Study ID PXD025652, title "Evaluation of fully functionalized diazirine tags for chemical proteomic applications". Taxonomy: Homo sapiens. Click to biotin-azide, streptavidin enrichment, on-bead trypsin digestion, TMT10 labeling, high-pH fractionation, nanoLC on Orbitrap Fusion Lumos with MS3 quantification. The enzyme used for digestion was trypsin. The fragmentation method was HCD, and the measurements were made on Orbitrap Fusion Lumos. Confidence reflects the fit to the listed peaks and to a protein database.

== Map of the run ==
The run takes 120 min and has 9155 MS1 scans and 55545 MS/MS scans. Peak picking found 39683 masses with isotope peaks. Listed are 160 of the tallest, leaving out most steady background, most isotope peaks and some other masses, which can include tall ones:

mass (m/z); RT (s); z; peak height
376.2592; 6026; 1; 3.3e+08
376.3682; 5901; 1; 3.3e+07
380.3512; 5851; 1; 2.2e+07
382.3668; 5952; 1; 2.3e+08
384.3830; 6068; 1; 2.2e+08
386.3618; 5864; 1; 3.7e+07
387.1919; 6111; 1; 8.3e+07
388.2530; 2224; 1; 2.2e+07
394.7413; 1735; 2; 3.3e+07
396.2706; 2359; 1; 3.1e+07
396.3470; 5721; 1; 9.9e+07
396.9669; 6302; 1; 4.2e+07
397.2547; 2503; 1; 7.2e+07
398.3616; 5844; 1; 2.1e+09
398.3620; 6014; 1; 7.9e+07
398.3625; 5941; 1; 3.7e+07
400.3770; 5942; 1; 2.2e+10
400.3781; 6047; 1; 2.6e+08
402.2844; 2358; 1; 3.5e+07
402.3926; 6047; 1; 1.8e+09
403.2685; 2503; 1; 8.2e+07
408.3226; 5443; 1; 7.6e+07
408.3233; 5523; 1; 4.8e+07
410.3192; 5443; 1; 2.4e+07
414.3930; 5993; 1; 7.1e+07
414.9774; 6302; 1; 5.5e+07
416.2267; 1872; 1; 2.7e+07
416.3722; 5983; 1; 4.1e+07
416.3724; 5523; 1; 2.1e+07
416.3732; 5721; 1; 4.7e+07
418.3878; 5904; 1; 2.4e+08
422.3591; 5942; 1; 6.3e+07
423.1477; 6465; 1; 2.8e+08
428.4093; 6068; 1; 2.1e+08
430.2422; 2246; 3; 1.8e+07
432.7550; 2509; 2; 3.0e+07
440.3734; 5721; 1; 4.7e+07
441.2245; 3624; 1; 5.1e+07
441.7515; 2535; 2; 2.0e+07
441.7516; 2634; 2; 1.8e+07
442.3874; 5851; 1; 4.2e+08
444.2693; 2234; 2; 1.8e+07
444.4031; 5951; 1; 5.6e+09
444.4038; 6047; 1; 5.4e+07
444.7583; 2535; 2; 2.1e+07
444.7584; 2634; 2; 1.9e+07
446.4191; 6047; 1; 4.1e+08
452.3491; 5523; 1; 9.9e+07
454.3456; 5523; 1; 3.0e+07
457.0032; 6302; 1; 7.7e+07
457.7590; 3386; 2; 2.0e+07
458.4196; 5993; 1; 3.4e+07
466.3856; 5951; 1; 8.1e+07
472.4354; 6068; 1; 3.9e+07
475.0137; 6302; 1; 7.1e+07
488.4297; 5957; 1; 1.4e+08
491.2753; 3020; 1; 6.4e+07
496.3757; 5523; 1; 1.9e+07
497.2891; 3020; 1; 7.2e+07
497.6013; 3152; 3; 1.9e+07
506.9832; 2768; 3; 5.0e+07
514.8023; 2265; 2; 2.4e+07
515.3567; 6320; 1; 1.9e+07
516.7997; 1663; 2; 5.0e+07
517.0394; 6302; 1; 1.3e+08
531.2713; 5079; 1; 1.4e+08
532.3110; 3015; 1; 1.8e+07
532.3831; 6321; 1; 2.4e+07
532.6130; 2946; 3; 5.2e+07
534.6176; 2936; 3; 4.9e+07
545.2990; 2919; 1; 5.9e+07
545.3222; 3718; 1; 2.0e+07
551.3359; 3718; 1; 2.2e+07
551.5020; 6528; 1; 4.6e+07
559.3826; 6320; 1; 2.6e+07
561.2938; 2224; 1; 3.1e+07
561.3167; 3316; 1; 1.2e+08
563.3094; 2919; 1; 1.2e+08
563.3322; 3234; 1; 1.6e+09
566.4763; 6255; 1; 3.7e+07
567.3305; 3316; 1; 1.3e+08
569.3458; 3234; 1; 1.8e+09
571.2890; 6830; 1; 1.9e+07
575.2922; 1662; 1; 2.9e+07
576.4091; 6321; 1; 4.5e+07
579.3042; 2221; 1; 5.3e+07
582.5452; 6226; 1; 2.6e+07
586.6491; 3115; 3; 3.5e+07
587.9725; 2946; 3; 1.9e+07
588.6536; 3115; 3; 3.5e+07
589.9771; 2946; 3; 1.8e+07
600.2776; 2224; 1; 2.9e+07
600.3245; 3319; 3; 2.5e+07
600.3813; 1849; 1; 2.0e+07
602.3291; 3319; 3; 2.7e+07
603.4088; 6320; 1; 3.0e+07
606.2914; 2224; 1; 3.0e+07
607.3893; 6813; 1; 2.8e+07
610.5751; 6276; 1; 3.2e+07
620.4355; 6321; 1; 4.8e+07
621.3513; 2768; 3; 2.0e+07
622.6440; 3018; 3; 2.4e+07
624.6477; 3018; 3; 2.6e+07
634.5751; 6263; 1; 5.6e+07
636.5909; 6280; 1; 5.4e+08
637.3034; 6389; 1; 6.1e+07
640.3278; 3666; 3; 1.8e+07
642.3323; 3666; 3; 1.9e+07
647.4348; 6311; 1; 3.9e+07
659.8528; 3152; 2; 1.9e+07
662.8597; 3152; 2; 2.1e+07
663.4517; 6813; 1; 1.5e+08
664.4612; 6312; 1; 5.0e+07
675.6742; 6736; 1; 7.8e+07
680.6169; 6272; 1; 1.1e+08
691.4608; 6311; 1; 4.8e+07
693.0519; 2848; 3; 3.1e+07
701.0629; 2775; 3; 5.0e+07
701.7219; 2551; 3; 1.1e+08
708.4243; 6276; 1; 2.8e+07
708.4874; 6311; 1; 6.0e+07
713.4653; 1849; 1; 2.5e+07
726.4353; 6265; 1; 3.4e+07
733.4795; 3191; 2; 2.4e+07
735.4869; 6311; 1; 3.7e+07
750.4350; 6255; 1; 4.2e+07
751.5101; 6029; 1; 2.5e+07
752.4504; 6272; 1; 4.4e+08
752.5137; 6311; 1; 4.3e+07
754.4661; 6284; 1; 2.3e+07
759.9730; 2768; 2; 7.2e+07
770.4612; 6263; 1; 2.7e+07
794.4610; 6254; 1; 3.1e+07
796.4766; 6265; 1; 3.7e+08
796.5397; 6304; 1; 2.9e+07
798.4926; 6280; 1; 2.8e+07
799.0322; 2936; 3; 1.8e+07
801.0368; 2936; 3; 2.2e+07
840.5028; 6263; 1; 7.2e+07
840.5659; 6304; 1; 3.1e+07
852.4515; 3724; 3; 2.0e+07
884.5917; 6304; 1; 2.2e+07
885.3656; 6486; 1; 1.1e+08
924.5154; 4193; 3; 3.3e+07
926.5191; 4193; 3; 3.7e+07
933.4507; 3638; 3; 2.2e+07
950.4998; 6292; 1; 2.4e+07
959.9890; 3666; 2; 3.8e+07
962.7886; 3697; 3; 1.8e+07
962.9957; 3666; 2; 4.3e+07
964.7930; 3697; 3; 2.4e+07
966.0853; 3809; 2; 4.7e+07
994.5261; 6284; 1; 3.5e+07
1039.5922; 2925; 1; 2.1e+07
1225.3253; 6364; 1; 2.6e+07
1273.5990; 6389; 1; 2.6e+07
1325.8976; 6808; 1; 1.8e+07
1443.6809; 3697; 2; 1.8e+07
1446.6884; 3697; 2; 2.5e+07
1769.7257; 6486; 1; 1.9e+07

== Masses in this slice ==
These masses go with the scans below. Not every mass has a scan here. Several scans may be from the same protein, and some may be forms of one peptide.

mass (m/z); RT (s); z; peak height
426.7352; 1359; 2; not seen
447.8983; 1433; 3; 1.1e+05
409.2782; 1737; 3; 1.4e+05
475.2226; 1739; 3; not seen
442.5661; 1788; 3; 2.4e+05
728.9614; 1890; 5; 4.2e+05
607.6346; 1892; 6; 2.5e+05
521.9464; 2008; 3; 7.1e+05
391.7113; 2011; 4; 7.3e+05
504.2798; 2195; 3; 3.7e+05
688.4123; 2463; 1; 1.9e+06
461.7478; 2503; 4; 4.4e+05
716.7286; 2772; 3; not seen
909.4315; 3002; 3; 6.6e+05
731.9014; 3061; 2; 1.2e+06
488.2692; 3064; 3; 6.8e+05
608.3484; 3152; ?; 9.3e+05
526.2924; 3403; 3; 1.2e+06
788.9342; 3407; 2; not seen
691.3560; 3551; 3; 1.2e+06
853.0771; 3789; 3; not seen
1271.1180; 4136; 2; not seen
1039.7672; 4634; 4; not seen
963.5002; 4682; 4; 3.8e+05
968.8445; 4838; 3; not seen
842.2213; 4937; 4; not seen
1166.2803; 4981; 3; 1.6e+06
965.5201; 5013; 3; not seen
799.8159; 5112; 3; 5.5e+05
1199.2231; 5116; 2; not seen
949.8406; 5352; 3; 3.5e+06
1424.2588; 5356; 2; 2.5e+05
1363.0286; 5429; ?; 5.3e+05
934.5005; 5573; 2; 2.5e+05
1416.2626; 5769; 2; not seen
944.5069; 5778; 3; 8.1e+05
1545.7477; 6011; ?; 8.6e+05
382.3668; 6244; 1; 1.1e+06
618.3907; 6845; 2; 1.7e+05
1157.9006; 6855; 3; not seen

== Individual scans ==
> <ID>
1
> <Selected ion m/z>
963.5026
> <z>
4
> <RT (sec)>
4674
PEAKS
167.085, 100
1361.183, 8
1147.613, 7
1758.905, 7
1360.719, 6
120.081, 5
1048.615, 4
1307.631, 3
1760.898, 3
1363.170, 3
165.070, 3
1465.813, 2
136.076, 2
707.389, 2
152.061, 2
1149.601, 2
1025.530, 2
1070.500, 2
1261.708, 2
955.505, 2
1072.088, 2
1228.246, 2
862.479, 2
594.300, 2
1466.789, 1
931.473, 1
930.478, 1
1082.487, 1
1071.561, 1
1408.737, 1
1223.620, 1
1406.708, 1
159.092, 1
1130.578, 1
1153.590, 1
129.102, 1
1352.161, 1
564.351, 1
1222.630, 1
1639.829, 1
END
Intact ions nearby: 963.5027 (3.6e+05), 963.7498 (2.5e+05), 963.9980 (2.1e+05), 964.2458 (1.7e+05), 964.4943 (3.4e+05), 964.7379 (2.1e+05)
Call: LSDYKGKYVVLFFYPLDFTFVC(+57.02)PTEIIAFSNR with an M+1 precursor (60%)
Source protein: Peroxiredoxin-2 (PRDX2, P32119), if the peptide is right
Peaks accounted for: 594.300 is y5+; 707.389 is y6+; 1147.613 is y10+; 1307.631 is y11+; 1406.708 is y12+; 955.505 is b8+; 1222.630 is b20++; 1352.161 is b22++; 1130.578 is y10-NH3+; 1758.905 is y29-H2O++; 120.081 is immonium F; 136.076 is immonium Y

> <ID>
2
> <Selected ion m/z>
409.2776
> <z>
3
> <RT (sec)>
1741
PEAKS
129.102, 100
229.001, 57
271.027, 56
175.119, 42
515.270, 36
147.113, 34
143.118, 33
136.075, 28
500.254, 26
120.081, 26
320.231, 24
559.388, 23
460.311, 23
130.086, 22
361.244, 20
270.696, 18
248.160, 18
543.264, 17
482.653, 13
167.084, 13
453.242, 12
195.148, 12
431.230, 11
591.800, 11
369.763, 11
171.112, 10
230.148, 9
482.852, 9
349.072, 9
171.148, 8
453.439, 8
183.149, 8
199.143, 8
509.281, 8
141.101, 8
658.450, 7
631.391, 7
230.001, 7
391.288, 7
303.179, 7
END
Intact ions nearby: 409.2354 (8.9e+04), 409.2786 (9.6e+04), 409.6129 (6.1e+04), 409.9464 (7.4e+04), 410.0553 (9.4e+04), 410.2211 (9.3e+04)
Call: TKKPIVVVLTK (99%)
Source protein: Rho GTPase-activating protein 35 (ARHGAP35, Q9NRY4)
Peaks accounted for: 147.113 is y1+; 248.160 is y2+; 361.244 is y3+; 460.311 is y4+; 559.388 is y5+; 658.450 is y6+; 230.148 is b2+; 129.102 is y1-H2O+; 130.086 is y1-NH3+; 171.112 is b3-NH3++

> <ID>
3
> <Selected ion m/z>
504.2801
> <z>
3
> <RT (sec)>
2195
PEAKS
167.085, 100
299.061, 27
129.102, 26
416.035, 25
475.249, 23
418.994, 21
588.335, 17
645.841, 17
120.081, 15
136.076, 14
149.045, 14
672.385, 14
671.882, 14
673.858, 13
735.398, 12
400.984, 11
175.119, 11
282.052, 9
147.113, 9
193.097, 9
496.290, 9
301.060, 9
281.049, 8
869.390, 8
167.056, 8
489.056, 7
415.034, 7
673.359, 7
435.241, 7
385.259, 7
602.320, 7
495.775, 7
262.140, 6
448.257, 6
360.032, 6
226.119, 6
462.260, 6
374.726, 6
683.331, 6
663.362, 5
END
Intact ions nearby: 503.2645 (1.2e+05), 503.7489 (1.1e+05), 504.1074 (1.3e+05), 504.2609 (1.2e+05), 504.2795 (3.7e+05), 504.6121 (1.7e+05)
Call: DKYKQIFLGGVDK (90%)
Source protein: ADP/ATP translocase 2 (SLC25A5, P05141) (or a close relative)
Peaks accounted for: 147.113 is y1+; 262.140 is y2+; 475.249 is y5+; 588.335 is y6+; 735.398 is y7+; 462.260 is b7++; 129.102 is y1-H2O+; 226.119 is b2-H2O+; 673.858 is b12-H2O++; 120.081 is immonium F; 136.076 is immonium Y

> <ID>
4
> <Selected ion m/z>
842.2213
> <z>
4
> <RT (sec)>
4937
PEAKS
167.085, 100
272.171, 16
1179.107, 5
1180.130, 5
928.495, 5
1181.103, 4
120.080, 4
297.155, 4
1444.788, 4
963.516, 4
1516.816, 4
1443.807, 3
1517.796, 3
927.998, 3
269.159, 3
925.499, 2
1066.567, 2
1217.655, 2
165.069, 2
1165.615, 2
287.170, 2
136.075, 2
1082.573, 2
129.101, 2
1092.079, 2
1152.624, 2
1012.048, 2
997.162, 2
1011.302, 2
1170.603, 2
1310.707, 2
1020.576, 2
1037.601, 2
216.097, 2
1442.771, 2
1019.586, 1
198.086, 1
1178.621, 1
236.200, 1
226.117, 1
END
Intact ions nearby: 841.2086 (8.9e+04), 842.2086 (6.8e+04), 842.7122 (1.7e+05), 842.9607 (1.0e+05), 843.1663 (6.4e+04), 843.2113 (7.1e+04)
Call: VNKYVNLVMYFLFRLAPQAYLTHFFLR with an M+2 precursor (35%)
Source protein: TLC domain-containing protein 1 (TLCD1, Q96CP7), if the peptide is right
Peaks accounted for: 1217.655 is y19++; 120.080 is immonium F; 136.075 is immonium Y

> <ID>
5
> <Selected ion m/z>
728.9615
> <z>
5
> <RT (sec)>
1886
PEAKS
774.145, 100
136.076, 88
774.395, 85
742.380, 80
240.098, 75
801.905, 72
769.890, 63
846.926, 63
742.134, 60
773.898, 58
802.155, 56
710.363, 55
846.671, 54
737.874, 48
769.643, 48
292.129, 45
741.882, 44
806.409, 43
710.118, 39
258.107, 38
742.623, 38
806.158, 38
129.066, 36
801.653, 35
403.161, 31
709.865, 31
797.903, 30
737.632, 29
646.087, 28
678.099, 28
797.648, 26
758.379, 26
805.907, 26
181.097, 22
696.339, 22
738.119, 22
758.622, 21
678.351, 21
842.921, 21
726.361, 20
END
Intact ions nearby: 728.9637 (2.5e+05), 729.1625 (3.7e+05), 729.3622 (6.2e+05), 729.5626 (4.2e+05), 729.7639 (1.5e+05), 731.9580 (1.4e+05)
Call: not identified

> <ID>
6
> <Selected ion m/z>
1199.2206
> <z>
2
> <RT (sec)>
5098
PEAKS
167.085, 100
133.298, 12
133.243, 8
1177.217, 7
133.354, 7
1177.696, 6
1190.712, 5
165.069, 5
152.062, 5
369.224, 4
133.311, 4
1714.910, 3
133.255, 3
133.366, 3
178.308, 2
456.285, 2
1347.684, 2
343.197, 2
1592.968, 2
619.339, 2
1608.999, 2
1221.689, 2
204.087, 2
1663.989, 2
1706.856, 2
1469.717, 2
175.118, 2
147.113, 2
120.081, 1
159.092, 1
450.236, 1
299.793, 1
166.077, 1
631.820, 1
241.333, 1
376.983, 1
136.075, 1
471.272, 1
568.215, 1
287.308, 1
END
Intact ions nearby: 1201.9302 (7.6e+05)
Call: TGLALYVAGLNALLLLLYRPPR (90%)
Source protein: Protein-S-isoprenylcysteine O-methyltransferase (ICMT, O60725)
Peaks accounted for: 175.118 is y1+; 369.224 is y3+; 1608.999 is y14+; 343.197 is b4+; 456.285 is b5+; 619.339 is b6+; 1190.712 is prec-NH3++; 136.075 is immonium Y

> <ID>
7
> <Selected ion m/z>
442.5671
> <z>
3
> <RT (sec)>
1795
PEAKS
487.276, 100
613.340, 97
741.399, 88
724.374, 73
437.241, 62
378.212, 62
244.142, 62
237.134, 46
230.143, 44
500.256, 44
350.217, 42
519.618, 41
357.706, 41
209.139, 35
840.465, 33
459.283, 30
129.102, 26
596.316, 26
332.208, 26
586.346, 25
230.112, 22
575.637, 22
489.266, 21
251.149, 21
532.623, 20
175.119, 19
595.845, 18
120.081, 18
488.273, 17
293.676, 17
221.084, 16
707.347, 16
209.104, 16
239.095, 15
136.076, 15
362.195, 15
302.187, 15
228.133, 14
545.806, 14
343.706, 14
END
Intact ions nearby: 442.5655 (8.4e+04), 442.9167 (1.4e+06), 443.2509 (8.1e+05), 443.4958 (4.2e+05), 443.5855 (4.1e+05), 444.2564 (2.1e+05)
Call: TSLMNQYVNKK (60%)
Source protein: Ras-related protein Rab-7a (RAB7A, P51149), if the peptide is right
Peaks accounted for: 129.102 is y1-H2O+; 136.076 is immonium Y

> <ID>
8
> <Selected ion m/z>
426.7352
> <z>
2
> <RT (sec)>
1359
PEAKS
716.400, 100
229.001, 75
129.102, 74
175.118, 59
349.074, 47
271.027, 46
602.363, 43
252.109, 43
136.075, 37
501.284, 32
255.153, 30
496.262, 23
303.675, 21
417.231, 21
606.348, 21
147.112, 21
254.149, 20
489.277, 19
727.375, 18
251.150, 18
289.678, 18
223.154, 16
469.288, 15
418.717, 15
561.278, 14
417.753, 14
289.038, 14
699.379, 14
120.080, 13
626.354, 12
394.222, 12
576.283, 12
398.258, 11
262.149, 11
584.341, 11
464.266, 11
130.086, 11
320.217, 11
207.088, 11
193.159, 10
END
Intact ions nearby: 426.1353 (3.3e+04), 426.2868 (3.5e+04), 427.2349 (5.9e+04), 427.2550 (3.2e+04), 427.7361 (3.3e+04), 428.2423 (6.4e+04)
Call: unassigned

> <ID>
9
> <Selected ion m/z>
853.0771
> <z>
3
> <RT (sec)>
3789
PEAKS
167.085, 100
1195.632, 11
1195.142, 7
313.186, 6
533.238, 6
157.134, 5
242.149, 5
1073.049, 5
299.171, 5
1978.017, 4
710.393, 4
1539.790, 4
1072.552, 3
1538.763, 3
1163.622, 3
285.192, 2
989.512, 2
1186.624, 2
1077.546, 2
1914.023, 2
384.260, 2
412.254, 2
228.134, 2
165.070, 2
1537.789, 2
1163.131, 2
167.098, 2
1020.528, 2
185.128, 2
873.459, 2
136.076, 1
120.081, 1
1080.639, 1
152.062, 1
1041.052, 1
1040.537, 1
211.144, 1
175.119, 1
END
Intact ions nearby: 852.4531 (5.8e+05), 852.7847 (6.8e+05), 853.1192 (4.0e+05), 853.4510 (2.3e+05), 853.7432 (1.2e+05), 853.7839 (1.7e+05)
Call: SPLC(+57.02)TFYFSNM(+15.99)LGFYPSITHR with an M+3 precursor (85%)
Source protein: NADH-ubiquinone oxidoreductase chain 5 (MT-ND5, P03915)
Peaks accounted for: 175.119 is y1+; 710.393 is y6+; 873.459 is y7+; 1020.528 is y8+; 1077.546 is y9+; 120.081 is immonium F; 136.076 is immonium Y

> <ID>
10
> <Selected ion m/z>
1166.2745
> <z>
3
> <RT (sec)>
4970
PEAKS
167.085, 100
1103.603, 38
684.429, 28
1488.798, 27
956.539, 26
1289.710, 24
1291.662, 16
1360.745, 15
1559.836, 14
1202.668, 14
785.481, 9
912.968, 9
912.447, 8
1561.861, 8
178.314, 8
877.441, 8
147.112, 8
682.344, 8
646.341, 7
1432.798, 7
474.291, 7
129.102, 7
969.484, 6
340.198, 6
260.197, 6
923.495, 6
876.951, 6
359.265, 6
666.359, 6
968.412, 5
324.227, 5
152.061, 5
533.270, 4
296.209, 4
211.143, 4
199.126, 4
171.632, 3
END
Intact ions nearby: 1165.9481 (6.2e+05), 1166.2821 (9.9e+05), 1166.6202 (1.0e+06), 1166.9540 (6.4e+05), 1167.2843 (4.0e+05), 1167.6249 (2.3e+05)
Call: GDNPNKPMNPLITGVFGAIAGAASVFGNTPLDVIK with an M+1 precursor (60%)
Source protein: Tricarboxylate transport protein, mitochondrial (SLC25A1, P53007), if the peptide is right
Peaks accounted for: 147.112 is y1+; 260.197 is y2+; 359.265 is y3+; 474.291 is y4+; 684.429 is y6+; 785.481 is y7+; 956.539 is y9+; 1103.603 is y10+; 1202.668 is y11+; 1289.710 is y12+; 1360.745 is y13+; 1488.798 is y15+; 1559.836 is y16+; 968.412 is b9+; 1291.662 is b12+; 876.951 is b17++; 912.447 is b18++; 129.102 is y1-H2O+; 211.143 is internal-PL; 324.227 is internal-PLI; 340.198 is internal-PNK; 666.359 is internal-PMNPLI

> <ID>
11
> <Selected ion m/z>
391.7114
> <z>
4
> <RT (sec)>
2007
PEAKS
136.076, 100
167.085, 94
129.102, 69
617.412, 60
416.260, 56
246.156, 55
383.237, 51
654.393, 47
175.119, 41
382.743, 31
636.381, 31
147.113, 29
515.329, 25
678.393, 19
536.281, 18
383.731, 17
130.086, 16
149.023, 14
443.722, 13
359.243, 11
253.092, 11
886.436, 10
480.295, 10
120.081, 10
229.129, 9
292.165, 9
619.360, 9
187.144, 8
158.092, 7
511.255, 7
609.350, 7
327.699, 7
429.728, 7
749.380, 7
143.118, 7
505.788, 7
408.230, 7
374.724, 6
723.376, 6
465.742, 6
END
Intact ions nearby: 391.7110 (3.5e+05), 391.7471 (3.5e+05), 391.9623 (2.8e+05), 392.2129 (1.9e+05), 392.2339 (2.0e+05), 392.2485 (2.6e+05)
Call: YKTQIDHYVGIAR (99%)
Source protein: Reticulon-3 (RTN3, O95197)
Peaks accounted for: 175.119 is y1+; 246.156 is y2+; 359.243 is y3+; 416.260 is y4+; 515.329 is y5+; 678.393 is y6+; 408.230 is y7++; 465.742 is y8++; 292.165 is b2+; 749.380 is b6+; 886.436 is b7+; 443.722 is b7++; 158.092 is y1-NH3+; 229.129 is y2-NH3+; 136.076 is immonium Y

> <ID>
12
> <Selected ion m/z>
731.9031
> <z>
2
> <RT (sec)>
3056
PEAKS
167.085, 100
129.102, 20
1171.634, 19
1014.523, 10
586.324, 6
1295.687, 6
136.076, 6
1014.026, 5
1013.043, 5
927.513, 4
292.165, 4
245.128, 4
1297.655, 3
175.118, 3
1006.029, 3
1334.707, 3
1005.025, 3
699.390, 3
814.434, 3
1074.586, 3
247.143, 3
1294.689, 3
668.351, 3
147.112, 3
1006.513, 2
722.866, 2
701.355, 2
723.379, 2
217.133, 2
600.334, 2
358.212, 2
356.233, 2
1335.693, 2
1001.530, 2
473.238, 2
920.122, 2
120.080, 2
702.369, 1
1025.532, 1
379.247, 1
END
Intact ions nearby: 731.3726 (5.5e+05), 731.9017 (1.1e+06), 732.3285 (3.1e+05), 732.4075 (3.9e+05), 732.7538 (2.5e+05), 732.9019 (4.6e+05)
Call: KYPFILEVYYK (99%)
Source protein: Protein CEBPZOS (CEBPZOS, A8MTT3)
Peaks accounted for: 147.112 is y1+; 473.238 is y3+; 701.355 is y5+; 814.434 is y6+; 927.513 is y7+; 1074.586 is y8+; 1171.634 is y9+; 586.324 is y9++; 1334.707 is y10+; 292.165 is b2+; 129.102 is y1-H2O+; 723.379 is prec-NH3++; 358.212 is internal-PFI; 120.080 is immonium F; 136.076 is immonium Y

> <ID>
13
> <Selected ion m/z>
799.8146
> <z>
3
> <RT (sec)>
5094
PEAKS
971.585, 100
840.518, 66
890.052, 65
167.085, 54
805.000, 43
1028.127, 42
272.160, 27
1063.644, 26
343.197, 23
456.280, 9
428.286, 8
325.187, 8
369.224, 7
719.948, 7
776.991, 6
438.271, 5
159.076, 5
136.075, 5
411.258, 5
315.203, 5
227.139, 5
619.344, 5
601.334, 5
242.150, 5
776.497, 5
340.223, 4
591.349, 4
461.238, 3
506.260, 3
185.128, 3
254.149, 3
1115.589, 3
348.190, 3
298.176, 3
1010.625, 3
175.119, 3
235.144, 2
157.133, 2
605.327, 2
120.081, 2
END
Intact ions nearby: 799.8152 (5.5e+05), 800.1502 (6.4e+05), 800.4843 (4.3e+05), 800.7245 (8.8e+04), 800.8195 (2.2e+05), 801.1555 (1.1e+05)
Same neutral mass as scan 6, in a different charge state and at about the same time. Shared peaks include scan 6's b4+, b5+, b6+, y1+ and y3+.
Call: TGLALYVAGLNALLLLLYRPPR (99%)
Source protein: Protein-S-isoprenylcysteine O-methyltransferase (ICMT, O60725)
Peaks accounted for: 175.119 is y1+; 369.224 is y3+; 719.948 is y12++; 776.497 is y13++; 805.000 is y14++; 840.518 is y15++; 890.052 is y16++; 971.585 is y17++; 1028.127 is y18++; 159.076 is b2+; 272.160 is b3+; 343.197 is b4+; 456.280 is b5+; 619.344 is b6+; 1063.644 is b20++; 254.149 is b3-H2O+; 325.187 is b4-H2O+; 438.271 is b5-H2O+; 601.334 is b6-H2O+; 315.203 is a4+; 428.286 is a5+; 591.349 is a6+; 157.133 is internal-LA-CO; 185.128 is internal-LA; 242.150 is internal-GLA; 348.190 is internal-ALY; 136.075 is immonium Y; 776.991 is y13++ isotope

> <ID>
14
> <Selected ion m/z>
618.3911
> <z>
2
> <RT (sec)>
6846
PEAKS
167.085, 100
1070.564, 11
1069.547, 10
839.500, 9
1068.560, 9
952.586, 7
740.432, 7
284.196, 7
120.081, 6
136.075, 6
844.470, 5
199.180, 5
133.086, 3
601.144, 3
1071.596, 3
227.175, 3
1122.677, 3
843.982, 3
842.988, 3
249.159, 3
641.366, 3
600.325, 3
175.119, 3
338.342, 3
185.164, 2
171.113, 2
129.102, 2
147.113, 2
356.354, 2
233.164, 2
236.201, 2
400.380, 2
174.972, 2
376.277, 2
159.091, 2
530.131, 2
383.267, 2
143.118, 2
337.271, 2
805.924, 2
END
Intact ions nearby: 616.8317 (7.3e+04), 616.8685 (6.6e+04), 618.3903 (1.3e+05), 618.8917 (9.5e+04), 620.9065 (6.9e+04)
Call: LGILVVFSFIK (99%)
Source protein: Protein TEX261 (TEX261, Q6UWH6)
Peaks accounted for: 147.113 is y1+; 641.366 is y5+; 740.432 is y6+; 839.500 is y7+; 952.586 is y8+; 171.113 is b2+; 284.196 is b3+; 129.102 is y1-H2O+; 143.118 is a2+; 120.081 is immonium F

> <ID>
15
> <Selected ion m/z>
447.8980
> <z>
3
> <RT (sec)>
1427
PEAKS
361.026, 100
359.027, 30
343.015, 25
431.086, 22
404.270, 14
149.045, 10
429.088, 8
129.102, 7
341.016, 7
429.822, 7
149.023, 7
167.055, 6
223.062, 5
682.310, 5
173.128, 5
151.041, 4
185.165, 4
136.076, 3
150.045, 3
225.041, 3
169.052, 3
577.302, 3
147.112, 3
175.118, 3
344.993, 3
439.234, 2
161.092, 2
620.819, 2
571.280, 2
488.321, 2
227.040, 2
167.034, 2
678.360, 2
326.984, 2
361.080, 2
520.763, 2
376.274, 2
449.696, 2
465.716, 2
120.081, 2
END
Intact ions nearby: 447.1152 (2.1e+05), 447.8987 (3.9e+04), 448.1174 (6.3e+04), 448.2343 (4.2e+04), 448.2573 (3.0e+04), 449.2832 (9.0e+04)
Call: TSLM(+15.99)NQYVNKK (90%)
Source protein: Ras-related protein Rab-7a (RAB7A, P51149)
Peaks accounted for: 147.112 is y1+; 488.321 is y4+; 520.763 is y8++; 577.302 is y9++; 620.819 is y10++; 129.102 is y1-H2O+; 161.092 is a2+; 136.076 is immonium Y

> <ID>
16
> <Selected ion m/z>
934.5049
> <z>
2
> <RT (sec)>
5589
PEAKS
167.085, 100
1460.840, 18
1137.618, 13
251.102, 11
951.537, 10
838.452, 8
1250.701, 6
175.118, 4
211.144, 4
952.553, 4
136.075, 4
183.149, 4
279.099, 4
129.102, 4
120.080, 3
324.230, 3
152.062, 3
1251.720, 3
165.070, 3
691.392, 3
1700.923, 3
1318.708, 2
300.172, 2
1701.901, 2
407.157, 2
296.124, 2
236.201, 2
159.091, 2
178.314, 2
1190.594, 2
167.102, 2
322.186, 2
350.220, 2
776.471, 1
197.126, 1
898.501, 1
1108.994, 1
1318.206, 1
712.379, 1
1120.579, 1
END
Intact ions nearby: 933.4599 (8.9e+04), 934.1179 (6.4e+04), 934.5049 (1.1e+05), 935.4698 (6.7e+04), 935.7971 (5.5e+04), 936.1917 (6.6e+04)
Call: DYQPLLWIFQQLFR with an M+1 precursor (90%)
Source protein: pre-rRNA 2'-O-ribose RNA methyltransferase FTSJ3 (FTSJ3, Q8IY81)
Peaks accounted for: 175.118 is y1+; 322.186 is y2+; 691.392 is y5+; 838.452 is y6+; 951.537 is y7+; 1137.618 is y8+; 1250.701 is y9+; 1460.840 is y11+; 279.099 is b2+; 407.157 is b3+; 1120.579 is y8-NH3+; 251.102 is a2+; 324.230 is internal-PLL; 120.080 is immonium F; 136.075 is immonium Y; 159.091 is immonium W

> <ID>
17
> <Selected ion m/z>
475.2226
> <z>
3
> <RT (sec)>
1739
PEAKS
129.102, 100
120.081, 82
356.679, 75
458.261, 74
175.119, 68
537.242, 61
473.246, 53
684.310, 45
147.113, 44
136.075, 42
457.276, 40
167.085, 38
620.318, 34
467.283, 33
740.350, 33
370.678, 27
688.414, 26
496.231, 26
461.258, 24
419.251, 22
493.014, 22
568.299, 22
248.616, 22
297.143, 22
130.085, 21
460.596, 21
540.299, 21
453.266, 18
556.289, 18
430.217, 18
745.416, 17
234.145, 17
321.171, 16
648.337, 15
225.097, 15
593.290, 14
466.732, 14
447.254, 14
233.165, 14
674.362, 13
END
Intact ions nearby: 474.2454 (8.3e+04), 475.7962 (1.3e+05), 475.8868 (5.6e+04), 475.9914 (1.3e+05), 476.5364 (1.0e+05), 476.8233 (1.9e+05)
Call: SHRDPFFGGM(+15.99)TR (99%)
Source protein: HCLS1-associated protein X-1 (HAX1, O00165)
Peaks accounted for: 175.119 is y1+; 537.242 is y5+; 684.310 is y6+; 225.097 is b2+; 496.231 is b4+; 248.616 is b4++; 593.290 is b5+; 297.143 is b5++; 740.350 is b6+; 370.678 is b6++; 473.246 is y5-CH4SO+; 620.318 is y6-CH4SO+; 120.081 is immonium F

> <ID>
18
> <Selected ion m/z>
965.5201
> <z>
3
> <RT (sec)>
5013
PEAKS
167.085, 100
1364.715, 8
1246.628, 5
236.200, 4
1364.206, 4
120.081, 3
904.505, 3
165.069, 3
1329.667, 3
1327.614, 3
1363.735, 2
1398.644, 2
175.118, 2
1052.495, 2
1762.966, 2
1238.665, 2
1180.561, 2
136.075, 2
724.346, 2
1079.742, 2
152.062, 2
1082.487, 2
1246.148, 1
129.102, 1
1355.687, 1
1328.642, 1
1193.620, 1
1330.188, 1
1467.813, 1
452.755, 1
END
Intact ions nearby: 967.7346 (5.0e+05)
Call: LPLRLFLIIANTMAFQNDVYEWAR (90%)
Source protein: Stearoyl-CoA desaturase (SCD, O00767)
Peaks accounted for: 175.118 is y1+; 724.346 is y5+; 1052.495 is y8+; 1180.561 is y9+; 1327.614 is y10+; 1398.644 is y11+; 1079.742 is b9+; 120.081 is immonium F; 136.075 is immonium Y

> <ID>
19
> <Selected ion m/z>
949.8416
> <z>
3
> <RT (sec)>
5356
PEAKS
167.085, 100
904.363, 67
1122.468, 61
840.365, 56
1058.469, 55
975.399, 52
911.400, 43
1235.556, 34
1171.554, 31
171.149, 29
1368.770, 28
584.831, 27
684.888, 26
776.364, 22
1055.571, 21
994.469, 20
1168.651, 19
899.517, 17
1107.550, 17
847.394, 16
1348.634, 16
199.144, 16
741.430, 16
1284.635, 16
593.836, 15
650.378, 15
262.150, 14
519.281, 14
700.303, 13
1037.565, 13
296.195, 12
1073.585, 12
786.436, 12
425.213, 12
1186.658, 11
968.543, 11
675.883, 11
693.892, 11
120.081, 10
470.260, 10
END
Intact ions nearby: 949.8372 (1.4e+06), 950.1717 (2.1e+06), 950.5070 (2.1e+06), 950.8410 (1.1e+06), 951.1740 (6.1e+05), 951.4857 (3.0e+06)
Call: VVGTGTSLALSSLLSLLLFAGM(+15.99)QM(+15.99)YSR (99%)
Source protein: Dolichyl-diphosphooligosaccharide--protein glycosyltransferase subunit KCP2 (KRTCAP2, Q8N6L1)
Peaks accounted for: 262.150 is y2+; 425.213 is y3+; 700.303 is y5+; 904.363 is y7+; 975.399 is y8+; 1122.468 is y9+; 1235.556 is y10+; 1348.634 is y11+; 199.144 is b2+; 786.436 is b9+; 899.517 is b10+; 1073.585 is b12+; 1186.658 is b13+; 840.365 is y7-CH4SO+; 911.400 is y8-CH4SO+; 1058.469 is y9-CH4SO+; 1171.554 is y10-CH4SO+; 1284.635 is y11-CH4SO+; 968.543 is b11-H2O+; 1055.571 is b12-H2O+; 1168.651 is b13-H2O+; 1368.770 is b15-H2O+; 171.149 is a2+; 120.081 is immonium F

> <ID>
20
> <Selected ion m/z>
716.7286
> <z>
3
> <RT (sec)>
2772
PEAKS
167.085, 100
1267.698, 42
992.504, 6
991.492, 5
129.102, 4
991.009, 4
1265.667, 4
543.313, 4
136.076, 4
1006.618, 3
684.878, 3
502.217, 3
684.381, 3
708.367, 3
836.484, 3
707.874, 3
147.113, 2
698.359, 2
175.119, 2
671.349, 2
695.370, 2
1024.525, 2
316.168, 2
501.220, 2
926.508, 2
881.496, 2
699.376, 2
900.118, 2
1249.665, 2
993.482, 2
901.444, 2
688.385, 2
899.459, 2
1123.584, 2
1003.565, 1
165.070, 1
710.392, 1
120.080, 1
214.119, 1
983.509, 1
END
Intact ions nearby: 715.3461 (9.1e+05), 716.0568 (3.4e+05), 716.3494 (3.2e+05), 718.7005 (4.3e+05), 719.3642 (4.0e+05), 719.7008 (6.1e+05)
Call: KC(+57.02)VPSVVVGVVGMGHVPGIEK (90%)
Source protein: TraB domain-containing protein (TRABD, Q9H4I3)
Peaks accounted for: 147.113 is y1+; 543.313 is y5+; 1024.525 is y10+; 1123.584 is y11+; 671.349 is b6+; 926.508 is b9+; 129.102 is y1-H2O+

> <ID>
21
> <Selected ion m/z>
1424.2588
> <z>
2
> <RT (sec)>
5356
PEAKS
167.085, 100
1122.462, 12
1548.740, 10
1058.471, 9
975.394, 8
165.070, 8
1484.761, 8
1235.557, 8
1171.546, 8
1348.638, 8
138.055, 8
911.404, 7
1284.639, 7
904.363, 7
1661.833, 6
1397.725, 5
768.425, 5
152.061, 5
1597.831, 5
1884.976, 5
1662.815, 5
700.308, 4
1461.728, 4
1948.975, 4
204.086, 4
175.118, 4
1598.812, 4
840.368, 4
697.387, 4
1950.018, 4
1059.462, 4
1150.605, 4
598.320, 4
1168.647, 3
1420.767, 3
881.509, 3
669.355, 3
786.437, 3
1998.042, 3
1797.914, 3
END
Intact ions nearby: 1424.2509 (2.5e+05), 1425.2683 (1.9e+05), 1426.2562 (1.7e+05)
Same neutral mass as scan 19, at another charge and at about the same time. Shared peaks include scan 19's b9+, y5+, y7+, y8+, y9+, y10+ and y11+.
Call: VVGTGTSLALSSLLSLLLFAGM(+15.99)QM(+15.99)YSR (90%)
Source protein: Dolichyl-diphosphooligosaccharide--protein glycosyltransferase subunit KCP2 (KRTCAP2, Q8N6L1)
Peaks accounted for: 175.118 is y1+; 700.308 is y5+; 904.363 is y7+; 975.394 is y8+; 1122.462 is y9+; 1235.557 is y10+; 1348.638 is y11+; 1461.728 is y12+; 1548.740 is y13+; 1661.833 is y14+; 1948.975 is y17+; 786.437 is b9+; 840.368 is y7-CH4SO+; 911.404 is y8-CH4SO+; 1058.471 is y9-CH4SO+; 1171.546 is y10-CH4SO+; 1284.639 is y11-CH4SO+; 1397.725 is y12-CH4SO+; 1484.761 is y13-CH4SO+; 1597.831 is y14-CH4SO+; 1884.976 is y17-CH4SO+; 697.387 is b8-H2O+; 768.425 is b9-H2O+; 881.509 is b10-H2O+; 1168.647 is b13-H2O+

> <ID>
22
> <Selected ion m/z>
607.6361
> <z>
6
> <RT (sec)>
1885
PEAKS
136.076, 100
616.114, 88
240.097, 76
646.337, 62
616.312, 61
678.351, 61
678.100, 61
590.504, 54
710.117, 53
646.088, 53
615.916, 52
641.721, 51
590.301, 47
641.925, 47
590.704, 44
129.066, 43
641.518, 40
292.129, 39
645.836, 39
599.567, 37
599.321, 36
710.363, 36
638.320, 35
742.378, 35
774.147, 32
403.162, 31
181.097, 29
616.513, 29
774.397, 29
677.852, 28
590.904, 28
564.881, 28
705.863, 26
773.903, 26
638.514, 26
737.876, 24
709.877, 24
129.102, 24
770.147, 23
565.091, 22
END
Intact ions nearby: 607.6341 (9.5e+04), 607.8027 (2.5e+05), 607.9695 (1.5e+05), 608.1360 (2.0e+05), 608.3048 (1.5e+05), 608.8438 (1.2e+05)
Call: none found

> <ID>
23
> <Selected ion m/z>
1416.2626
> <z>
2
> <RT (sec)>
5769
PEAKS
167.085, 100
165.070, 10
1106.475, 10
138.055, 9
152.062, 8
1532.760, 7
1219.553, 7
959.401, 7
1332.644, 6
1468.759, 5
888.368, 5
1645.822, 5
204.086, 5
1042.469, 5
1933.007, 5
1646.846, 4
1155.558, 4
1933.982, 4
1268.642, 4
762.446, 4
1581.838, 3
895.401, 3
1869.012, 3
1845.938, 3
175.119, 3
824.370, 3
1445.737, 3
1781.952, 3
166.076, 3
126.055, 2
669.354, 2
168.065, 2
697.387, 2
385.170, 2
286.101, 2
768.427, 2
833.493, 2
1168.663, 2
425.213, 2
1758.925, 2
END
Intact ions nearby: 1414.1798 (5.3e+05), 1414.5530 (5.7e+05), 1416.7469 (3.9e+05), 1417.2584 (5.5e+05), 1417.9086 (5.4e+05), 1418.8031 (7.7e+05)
Call: VVGTGTSLALSSLLSLLLFAGMQM(+15.99)YSR (50%); else VVGTGTSLALSSLLSLLLFAGM(+15.99)QMYSR (40%)
Source protein: Dolichyl-diphosphooligosaccharide--protein glycosyltransferase subunit KCP2 (KRTCAP2, Q8N6L1)
Peaks accounted for under the best match: 175.119 is y1+; 425.213 is y3+; 888.368 is y7+; 959.401 is y8+; 1106.475 is y9+; 1219.553 is y10+; 1332.644 is y11+; 1445.737 is y12+; 1532.760 is y13+; 1645.822 is y14+; 1758.925 is y15+; 1845.938 is y16+; 1933.007 is y17+; 824.370 is y7-CH4SO+; 1042.469 is y9-CH4SO+; 1155.558 is y10-CH4SO+; 1268.642 is y11-CH4SO+; 1468.759 is y13-CH4SO+; 1581.838 is y14-CH4SO+; 1781.952 is y16-CH4SO+; 697.387 is b8-H2O+; 768.427 is b9-H2O+; 1168.663 is b13-H2O+

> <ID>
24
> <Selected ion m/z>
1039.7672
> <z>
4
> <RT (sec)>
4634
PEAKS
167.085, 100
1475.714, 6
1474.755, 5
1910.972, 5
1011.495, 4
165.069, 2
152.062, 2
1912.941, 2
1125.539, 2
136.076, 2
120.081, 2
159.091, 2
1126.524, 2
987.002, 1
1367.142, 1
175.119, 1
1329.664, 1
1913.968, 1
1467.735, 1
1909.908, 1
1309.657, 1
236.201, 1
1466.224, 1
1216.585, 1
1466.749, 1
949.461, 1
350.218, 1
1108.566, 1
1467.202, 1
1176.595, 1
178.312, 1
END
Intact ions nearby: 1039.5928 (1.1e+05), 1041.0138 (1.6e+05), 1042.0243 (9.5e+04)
Call: GM(+15.99)QYSHSIITNLLYHVVGWTDWNLALNPEGGPNWVR with an M+2 precursor (45%); else GM(+15.99)QYSHSIITNLLYHVVGWTDWN(+0.98)LALNPEGGPNWVR with an M+1 precursor (10%)
Source protein: Lysosomal acid glucosylceramidase (GBA1, P04062), if the peptide is right
Peaks accounted for under the best match: 175.119 is y1+; 1011.495 is y9+; 1125.539 is y10+; 1309.657 is y12+; 1474.755 is b13+; 987.002 is b17++; 1108.566 is b19++; 1216.585 is b21++; 136.076 is immonium Y; 159.091 is immonium W

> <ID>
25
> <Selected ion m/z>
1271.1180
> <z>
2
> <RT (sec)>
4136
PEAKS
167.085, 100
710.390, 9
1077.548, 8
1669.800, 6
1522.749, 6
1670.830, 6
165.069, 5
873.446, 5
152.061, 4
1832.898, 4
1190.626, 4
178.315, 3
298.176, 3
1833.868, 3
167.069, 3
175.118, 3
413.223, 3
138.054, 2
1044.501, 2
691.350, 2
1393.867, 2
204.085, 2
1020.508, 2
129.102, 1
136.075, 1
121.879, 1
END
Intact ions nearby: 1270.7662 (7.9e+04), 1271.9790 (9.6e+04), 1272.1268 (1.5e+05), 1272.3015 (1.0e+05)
Call: SPLC(+57.02)TFYFSNMLGFYPSITHR with an M+3 precursor (90%)
Source protein: NADH-ubiquinone oxidoreductase chain 5 (MT-ND5, P03915)
Peaks accounted for: 175.118 is y1+; 413.223 is y3+; 710.390 is y6+; 873.446 is y7+; 1020.508 is y8+; 1077.548 is y9+; 1190.626 is y10+; 1522.749 is y13+; 1669.800 is y14+; 1832.898 is y15+; 298.176 is b3+; 136.075 is immonium Y

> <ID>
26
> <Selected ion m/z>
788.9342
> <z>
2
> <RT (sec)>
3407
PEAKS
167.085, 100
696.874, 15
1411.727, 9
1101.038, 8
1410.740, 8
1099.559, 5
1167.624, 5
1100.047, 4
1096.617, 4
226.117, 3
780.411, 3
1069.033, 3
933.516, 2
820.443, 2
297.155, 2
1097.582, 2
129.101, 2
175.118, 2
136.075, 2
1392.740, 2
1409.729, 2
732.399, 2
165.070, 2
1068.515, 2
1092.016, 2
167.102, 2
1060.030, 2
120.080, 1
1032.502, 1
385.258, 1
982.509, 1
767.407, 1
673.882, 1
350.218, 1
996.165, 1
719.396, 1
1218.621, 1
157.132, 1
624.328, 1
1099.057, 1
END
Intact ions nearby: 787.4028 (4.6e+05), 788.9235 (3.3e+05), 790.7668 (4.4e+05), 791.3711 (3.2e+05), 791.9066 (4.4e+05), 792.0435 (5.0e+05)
Call: LAPQAYLTHFFLR (99%)
Source protein: TLC domain-containing protein 1 (TLCD1, Q96CP7)
Peaks accounted for: 175.118 is y1+; 719.396 is y5+; 820.443 is y6+; 933.516 is y7+; 1167.624 is y9+; 1392.740 is y11+; 696.874 is y11++; 732.399 is y12++; 157.132 is a2+; 780.411 is prec-NH3++; 120.080 is immonium F; 136.075 is immonium Y

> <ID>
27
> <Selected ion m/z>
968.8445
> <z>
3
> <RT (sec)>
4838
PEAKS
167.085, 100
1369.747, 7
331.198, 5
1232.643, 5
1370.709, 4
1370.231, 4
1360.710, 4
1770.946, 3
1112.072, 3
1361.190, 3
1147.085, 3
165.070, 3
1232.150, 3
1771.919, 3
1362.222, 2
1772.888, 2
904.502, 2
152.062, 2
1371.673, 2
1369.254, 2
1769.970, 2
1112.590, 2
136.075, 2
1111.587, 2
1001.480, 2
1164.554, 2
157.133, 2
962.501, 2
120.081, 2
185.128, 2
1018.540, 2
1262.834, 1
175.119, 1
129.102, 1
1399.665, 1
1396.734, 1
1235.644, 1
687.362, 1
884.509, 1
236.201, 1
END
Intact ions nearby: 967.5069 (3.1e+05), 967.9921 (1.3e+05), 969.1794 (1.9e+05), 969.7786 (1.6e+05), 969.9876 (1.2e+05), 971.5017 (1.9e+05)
Call: IASGLGLAWIVGRVLYAYGYYTGEPSK (60%)
Source protein: Glutathione S-transferase 3, mitochondrial (MGST3, O14880), if the peptide is right
Peaks accounted for: 331.198 is y3+; 1018.540 is y18++; 1111.587 is y19++; 1147.085 is y20++; 1232.150 is y22++; 1360.710 is y25++; 185.128 is b2+; 129.102 is y1-H2O+; 1370.709 is b26-H2O++; 157.133 is a2+; 136.075 is immonium Y; 1232.643 is y22++ isotope

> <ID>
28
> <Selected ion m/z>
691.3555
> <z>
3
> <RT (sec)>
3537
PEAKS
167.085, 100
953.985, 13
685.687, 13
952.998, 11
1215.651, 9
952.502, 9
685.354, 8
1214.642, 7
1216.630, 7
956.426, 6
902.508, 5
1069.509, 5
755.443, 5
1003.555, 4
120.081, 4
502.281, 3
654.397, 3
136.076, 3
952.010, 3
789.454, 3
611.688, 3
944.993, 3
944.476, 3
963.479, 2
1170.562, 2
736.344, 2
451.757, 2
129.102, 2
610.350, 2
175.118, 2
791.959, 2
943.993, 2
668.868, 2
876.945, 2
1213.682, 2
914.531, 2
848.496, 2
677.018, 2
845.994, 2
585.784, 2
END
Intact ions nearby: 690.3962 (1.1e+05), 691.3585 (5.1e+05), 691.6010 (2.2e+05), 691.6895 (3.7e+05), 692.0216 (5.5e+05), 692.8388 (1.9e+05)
Call: NAIGVYGILTLC(+57.02)EAFSSQK with an M+1 precursor (45%); else N(+0.98)AIGVYGILTLC(+57.02)EAFSSQK (15%)
Source protein: NACHT, LRR and PYD domains-containing protein 8 (NLRP8, Q86W28), if the peptide is right
Peaks accounted for under the best match: 956.426 is y8+; 1069.509 is y9+; 1170.562 is y10+; 585.784 is y10++; 129.102 is y1-H2O+; 685.354 is prec-NH3+++; 120.081 is immonium F; 136.076 is immonium Y; 685.687 is prec-NH3+++ isotope

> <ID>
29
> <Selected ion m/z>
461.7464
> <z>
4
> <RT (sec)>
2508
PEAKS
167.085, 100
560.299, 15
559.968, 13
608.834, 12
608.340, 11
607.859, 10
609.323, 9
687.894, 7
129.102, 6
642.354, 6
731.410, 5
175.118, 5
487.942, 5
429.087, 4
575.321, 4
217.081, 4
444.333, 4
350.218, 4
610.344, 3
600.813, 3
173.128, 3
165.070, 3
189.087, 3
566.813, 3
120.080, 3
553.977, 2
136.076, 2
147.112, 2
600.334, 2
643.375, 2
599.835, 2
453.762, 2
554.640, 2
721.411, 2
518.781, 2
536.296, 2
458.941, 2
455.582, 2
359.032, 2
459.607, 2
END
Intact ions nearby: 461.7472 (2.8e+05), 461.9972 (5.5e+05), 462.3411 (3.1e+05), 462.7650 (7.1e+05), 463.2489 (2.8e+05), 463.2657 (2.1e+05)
Call: none found

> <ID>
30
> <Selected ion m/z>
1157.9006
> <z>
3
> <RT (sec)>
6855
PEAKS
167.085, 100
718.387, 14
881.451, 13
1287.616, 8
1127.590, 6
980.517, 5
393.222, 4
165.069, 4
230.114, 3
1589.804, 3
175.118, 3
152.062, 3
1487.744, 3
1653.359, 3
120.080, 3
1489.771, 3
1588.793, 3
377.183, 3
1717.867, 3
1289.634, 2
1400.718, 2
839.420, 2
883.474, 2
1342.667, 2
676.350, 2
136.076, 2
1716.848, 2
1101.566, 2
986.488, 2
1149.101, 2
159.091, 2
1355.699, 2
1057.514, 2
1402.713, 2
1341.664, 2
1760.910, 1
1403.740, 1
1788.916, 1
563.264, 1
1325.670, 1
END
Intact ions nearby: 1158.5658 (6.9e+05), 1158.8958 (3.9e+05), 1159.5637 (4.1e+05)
Call: TQFWLYFAGNLASGGAAGATSLC(+57.02)FVYPLDFAR (99%)
Source protein: ADP/ATP translocase 2 (SLC25A5, P05141)
Peaks accounted for: 175.118 is y1+; 393.222 is y3+; 718.387 is y6+; 881.451 is y7+; 980.517 is y8+; 1127.590 is y9+; 1287.616 is y10+; 1400.718 is y11+; 1487.744 is y12+; 1588.793 is y13+; 1716.848 is y15+; 230.114 is b2+; 377.183 is b3+; 563.264 is b4+; 676.350 is b5+; 839.420 is b6+; 986.488 is b7+; 1057.514 is b8+; 1341.664 is b11+; 120.080 is immonium F; 136.076 is immonium Y; 159.091 is immonium W; 1342.667 is b11+ isotope; 1589.804 is y13+ isotope

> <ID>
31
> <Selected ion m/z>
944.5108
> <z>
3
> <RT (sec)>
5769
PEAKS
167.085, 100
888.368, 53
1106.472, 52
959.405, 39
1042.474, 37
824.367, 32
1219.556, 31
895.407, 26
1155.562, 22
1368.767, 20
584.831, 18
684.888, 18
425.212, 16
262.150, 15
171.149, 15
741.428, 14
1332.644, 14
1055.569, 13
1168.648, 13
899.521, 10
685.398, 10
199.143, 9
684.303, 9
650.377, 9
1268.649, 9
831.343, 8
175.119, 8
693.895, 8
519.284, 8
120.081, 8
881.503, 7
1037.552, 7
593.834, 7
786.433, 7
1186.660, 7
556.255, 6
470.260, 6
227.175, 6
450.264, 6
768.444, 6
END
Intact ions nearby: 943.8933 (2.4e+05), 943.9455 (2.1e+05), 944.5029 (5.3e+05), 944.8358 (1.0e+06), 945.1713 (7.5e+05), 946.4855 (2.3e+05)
Relative to scan 19, this peptide measures about 15.99 Da lighter. Recurring here: scan 19's b2+, b9+, b10+, b13+, y2+ and y3+. Moved by the same mass: scan 19's y7+ to 888.368, y8+ to 959.405, y9+ to 1106.472, y10+ to 1219.556, y11+ to 1332.644.
Call: VVGTGTSLALSSLLSLLLFAGM(+15.99)QMYSR (90%)
Source protein: Dolichyl-diphosphooligosaccharide--protein glycosyltransferase subunit KCP2 (KRTCAP2, Q8N6L1)
Peaks accounted for: 175.119 is y1+; 262.150 is y2+; 425.212 is y3+; 556.255 is y4+; 831.343 is y6+; 888.368 is y7+; 959.405 is y8+; 1106.472 is y9+; 1219.556 is y10+; 1332.644 is y11+; 199.143 is b2+; 786.433 is b9+; 899.521 is b10+; 1186.660 is b13+; 824.367 is y7-CH4SO+; 895.407 is y8-CH4SO+; 1042.474 is y9-CH4SO+; 1155.562 is y10-CH4SO+; 1268.649 is y11-CH4SO+; 881.503 is b10-H2O+; 1055.569 is b12-H2O+; 1168.648 is b13-H2O+; 1368.767 is b15-H2O+; 171.149 is a2+; 227.175 is internal-LL; 120.081 is immonium F

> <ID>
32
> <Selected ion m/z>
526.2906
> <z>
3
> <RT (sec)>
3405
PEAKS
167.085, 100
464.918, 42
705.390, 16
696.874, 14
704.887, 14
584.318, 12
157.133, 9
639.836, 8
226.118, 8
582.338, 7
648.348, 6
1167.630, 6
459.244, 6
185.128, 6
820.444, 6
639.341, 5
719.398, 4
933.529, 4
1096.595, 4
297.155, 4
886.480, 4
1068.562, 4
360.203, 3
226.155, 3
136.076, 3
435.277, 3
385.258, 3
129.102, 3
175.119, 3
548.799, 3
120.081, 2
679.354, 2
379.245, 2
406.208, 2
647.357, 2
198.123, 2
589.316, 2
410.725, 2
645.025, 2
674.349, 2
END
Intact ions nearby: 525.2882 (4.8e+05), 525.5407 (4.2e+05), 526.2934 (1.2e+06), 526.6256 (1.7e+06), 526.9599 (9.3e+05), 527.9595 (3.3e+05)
Same neutral mass as scan 26, in a different charge state and at about the same time. Recurring here: scan 26's y1+, y5+, y6+, y7+, y9+ and y11++.
Call: LAPQAYLTHFFLR (99%)
Source protein: TLC domain-containing protein 1 (TLCD1, Q96CP7)
Peaks accounted for: 175.119 is y1+; 582.338 is y4+; 719.398 is y5+; 360.203 is y5++; 820.444 is y6+; 410.725 is y6++; 933.529 is y7+; 1096.595 is y8+; 548.799 is y8++; 1167.630 is y9+; 584.318 is y9++; 648.348 is y10++; 696.874 is y11++; 464.918 is y11+++; 185.128 is b2+; 639.341 is y10-H2O++; 639.836 is y10-NH3++; 157.133 is a2+; 297.155 is internal-APQ; 674.349 is internal-PQAYLT; 120.081 is immonium F; 136.076 is immonium Y

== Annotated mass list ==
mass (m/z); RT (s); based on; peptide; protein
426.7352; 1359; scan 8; unlabelled; -
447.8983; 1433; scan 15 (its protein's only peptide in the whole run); TSLM(+15.99)NQYVNKK; RAB7A (rests on one peptide)
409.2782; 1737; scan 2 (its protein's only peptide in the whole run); TKKPIVVVLTK; ARHGAP35 (rests on one peptide)
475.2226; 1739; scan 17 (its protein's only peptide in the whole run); SHRDPFFGGM(+15.99)TR; HAX1 (rests on one peptide)
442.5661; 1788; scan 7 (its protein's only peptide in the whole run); TSLMNQYVNKK (uncertain); RAB7A, if the peptide is right (rests on one peptide)
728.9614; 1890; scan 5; unlabelled; -
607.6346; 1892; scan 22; unlabelled; -
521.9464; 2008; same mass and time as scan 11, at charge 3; YKTQIDHYVGIAR; RTN3
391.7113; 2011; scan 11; YKTQIDHYVGIAR; RTN3
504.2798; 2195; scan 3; DKYKQIFLGGVDK; SLC25A5 (or a close relative)
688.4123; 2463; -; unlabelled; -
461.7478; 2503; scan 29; unlabelled; -
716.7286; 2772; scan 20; KC(+57.02)VPSVVVGVVGMGHVPGIEK; TRABD
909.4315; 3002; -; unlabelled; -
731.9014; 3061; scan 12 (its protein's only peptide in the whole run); KYPFILEVYYK; CEBPZOS (rests on one peptide)
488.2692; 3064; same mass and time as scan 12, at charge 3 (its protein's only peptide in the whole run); KYPFILEVYYK; CEBPZOS (rests on one peptide)
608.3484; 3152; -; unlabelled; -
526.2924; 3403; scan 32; LAPQAYLTHFFLR; TLCD1
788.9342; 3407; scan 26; LAPQAYLTHFFLR; TLCD1
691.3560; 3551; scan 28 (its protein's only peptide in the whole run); NAIGVYGILTLC(+57.02)EAFSSQK with an M+1 precursor (only a guess); NLRP8, if the peptide is right (rests on one peptide)
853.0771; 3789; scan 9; SPLC(+57.02)TFYFSNM(+15.99)LGFYPSITHR with an M+3 precursor; MT-ND5
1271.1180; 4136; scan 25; SPLC(+57.02)TFYFSNMLGFYPSITHR with an M+3 precursor; MT-ND5
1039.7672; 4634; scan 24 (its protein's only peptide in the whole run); GM(+15.99)QYSHSIITNLLYHVVGWTDWNLALNPEGGPNWVR with an M+2 precursor (only a guess); GBA1, if the peptide is right (rests on one peptide)
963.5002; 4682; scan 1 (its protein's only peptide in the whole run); LSDYKGKYVVLFFYPLDFTFVC(+57.02)PTEIIAFSNR with an M+1 precursor (uncertain); PRDX2, if the peptide is right (rests on one peptide)
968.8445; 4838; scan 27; IASGLGLAWIVGRVLYAYGYYTGEPSK (uncertain); MGST3, if the peptide is right
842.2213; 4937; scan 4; VNKYVNLVMYFLFRLAPQAYLTHFFLR with an M+2 precursor (only a guess); TLCD1, if the peptide is right
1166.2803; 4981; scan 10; GDNPNKPMNPLITGVFGAIAGAASVFGNTPLDVIK with an M+1 precursor (uncertain); SLC25A1, if the peptide is right
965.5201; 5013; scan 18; LPLRLFLIIANTMAFQNDVYEWAR; SCD
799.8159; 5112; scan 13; TGLALYVAGLNALLLLLYRPPR; ICMT
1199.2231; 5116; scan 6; TGLALYVAGLNALLLLLYRPPR; ICMT
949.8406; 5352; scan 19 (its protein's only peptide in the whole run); VVGTGTSLALSSLLSLLLFAGM(+15.99)QM(+15.99)YSR; KRTCAP2 (rests on one peptide)
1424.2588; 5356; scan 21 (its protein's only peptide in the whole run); VVGTGTSLALSSLLSLLLFAGM(+15.99)QM(+15.99)YSR; KRTCAP2 (rests on one peptide)
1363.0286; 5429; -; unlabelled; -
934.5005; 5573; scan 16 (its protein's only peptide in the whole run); DYQPLLWIFQQLFR with an M+1 precursor; FTSJ3 (rests on one peptide)
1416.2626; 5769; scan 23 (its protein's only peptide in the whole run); VVGTGTSLALSSLLSLLLFAGMQM(+15.99)YSR (site uncertain); KRTCAP2 (rests on one peptide)
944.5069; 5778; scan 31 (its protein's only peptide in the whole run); VVGTGTSLALSSLLSLLLFAGM(+15.99)QMYSR; KRTCAP2 (rests on one peptide)
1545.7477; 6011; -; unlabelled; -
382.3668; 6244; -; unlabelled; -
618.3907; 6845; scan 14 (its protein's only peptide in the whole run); LGILVVFSFIK; TEX261 (rests on one peptide)
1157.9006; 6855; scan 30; TQFWLYFAGNLASGGAAGATSLC(+57.02)FVYPLDFAR; SLC25A5

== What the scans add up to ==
- Scans 3 and 30: 2 peptides of ADP/ATP translocase 2 (SLC25A5, P05141). These scans cover residues 93-105 and 107-138 of its 298 residues. 1 of the peptides could also come from a close relative.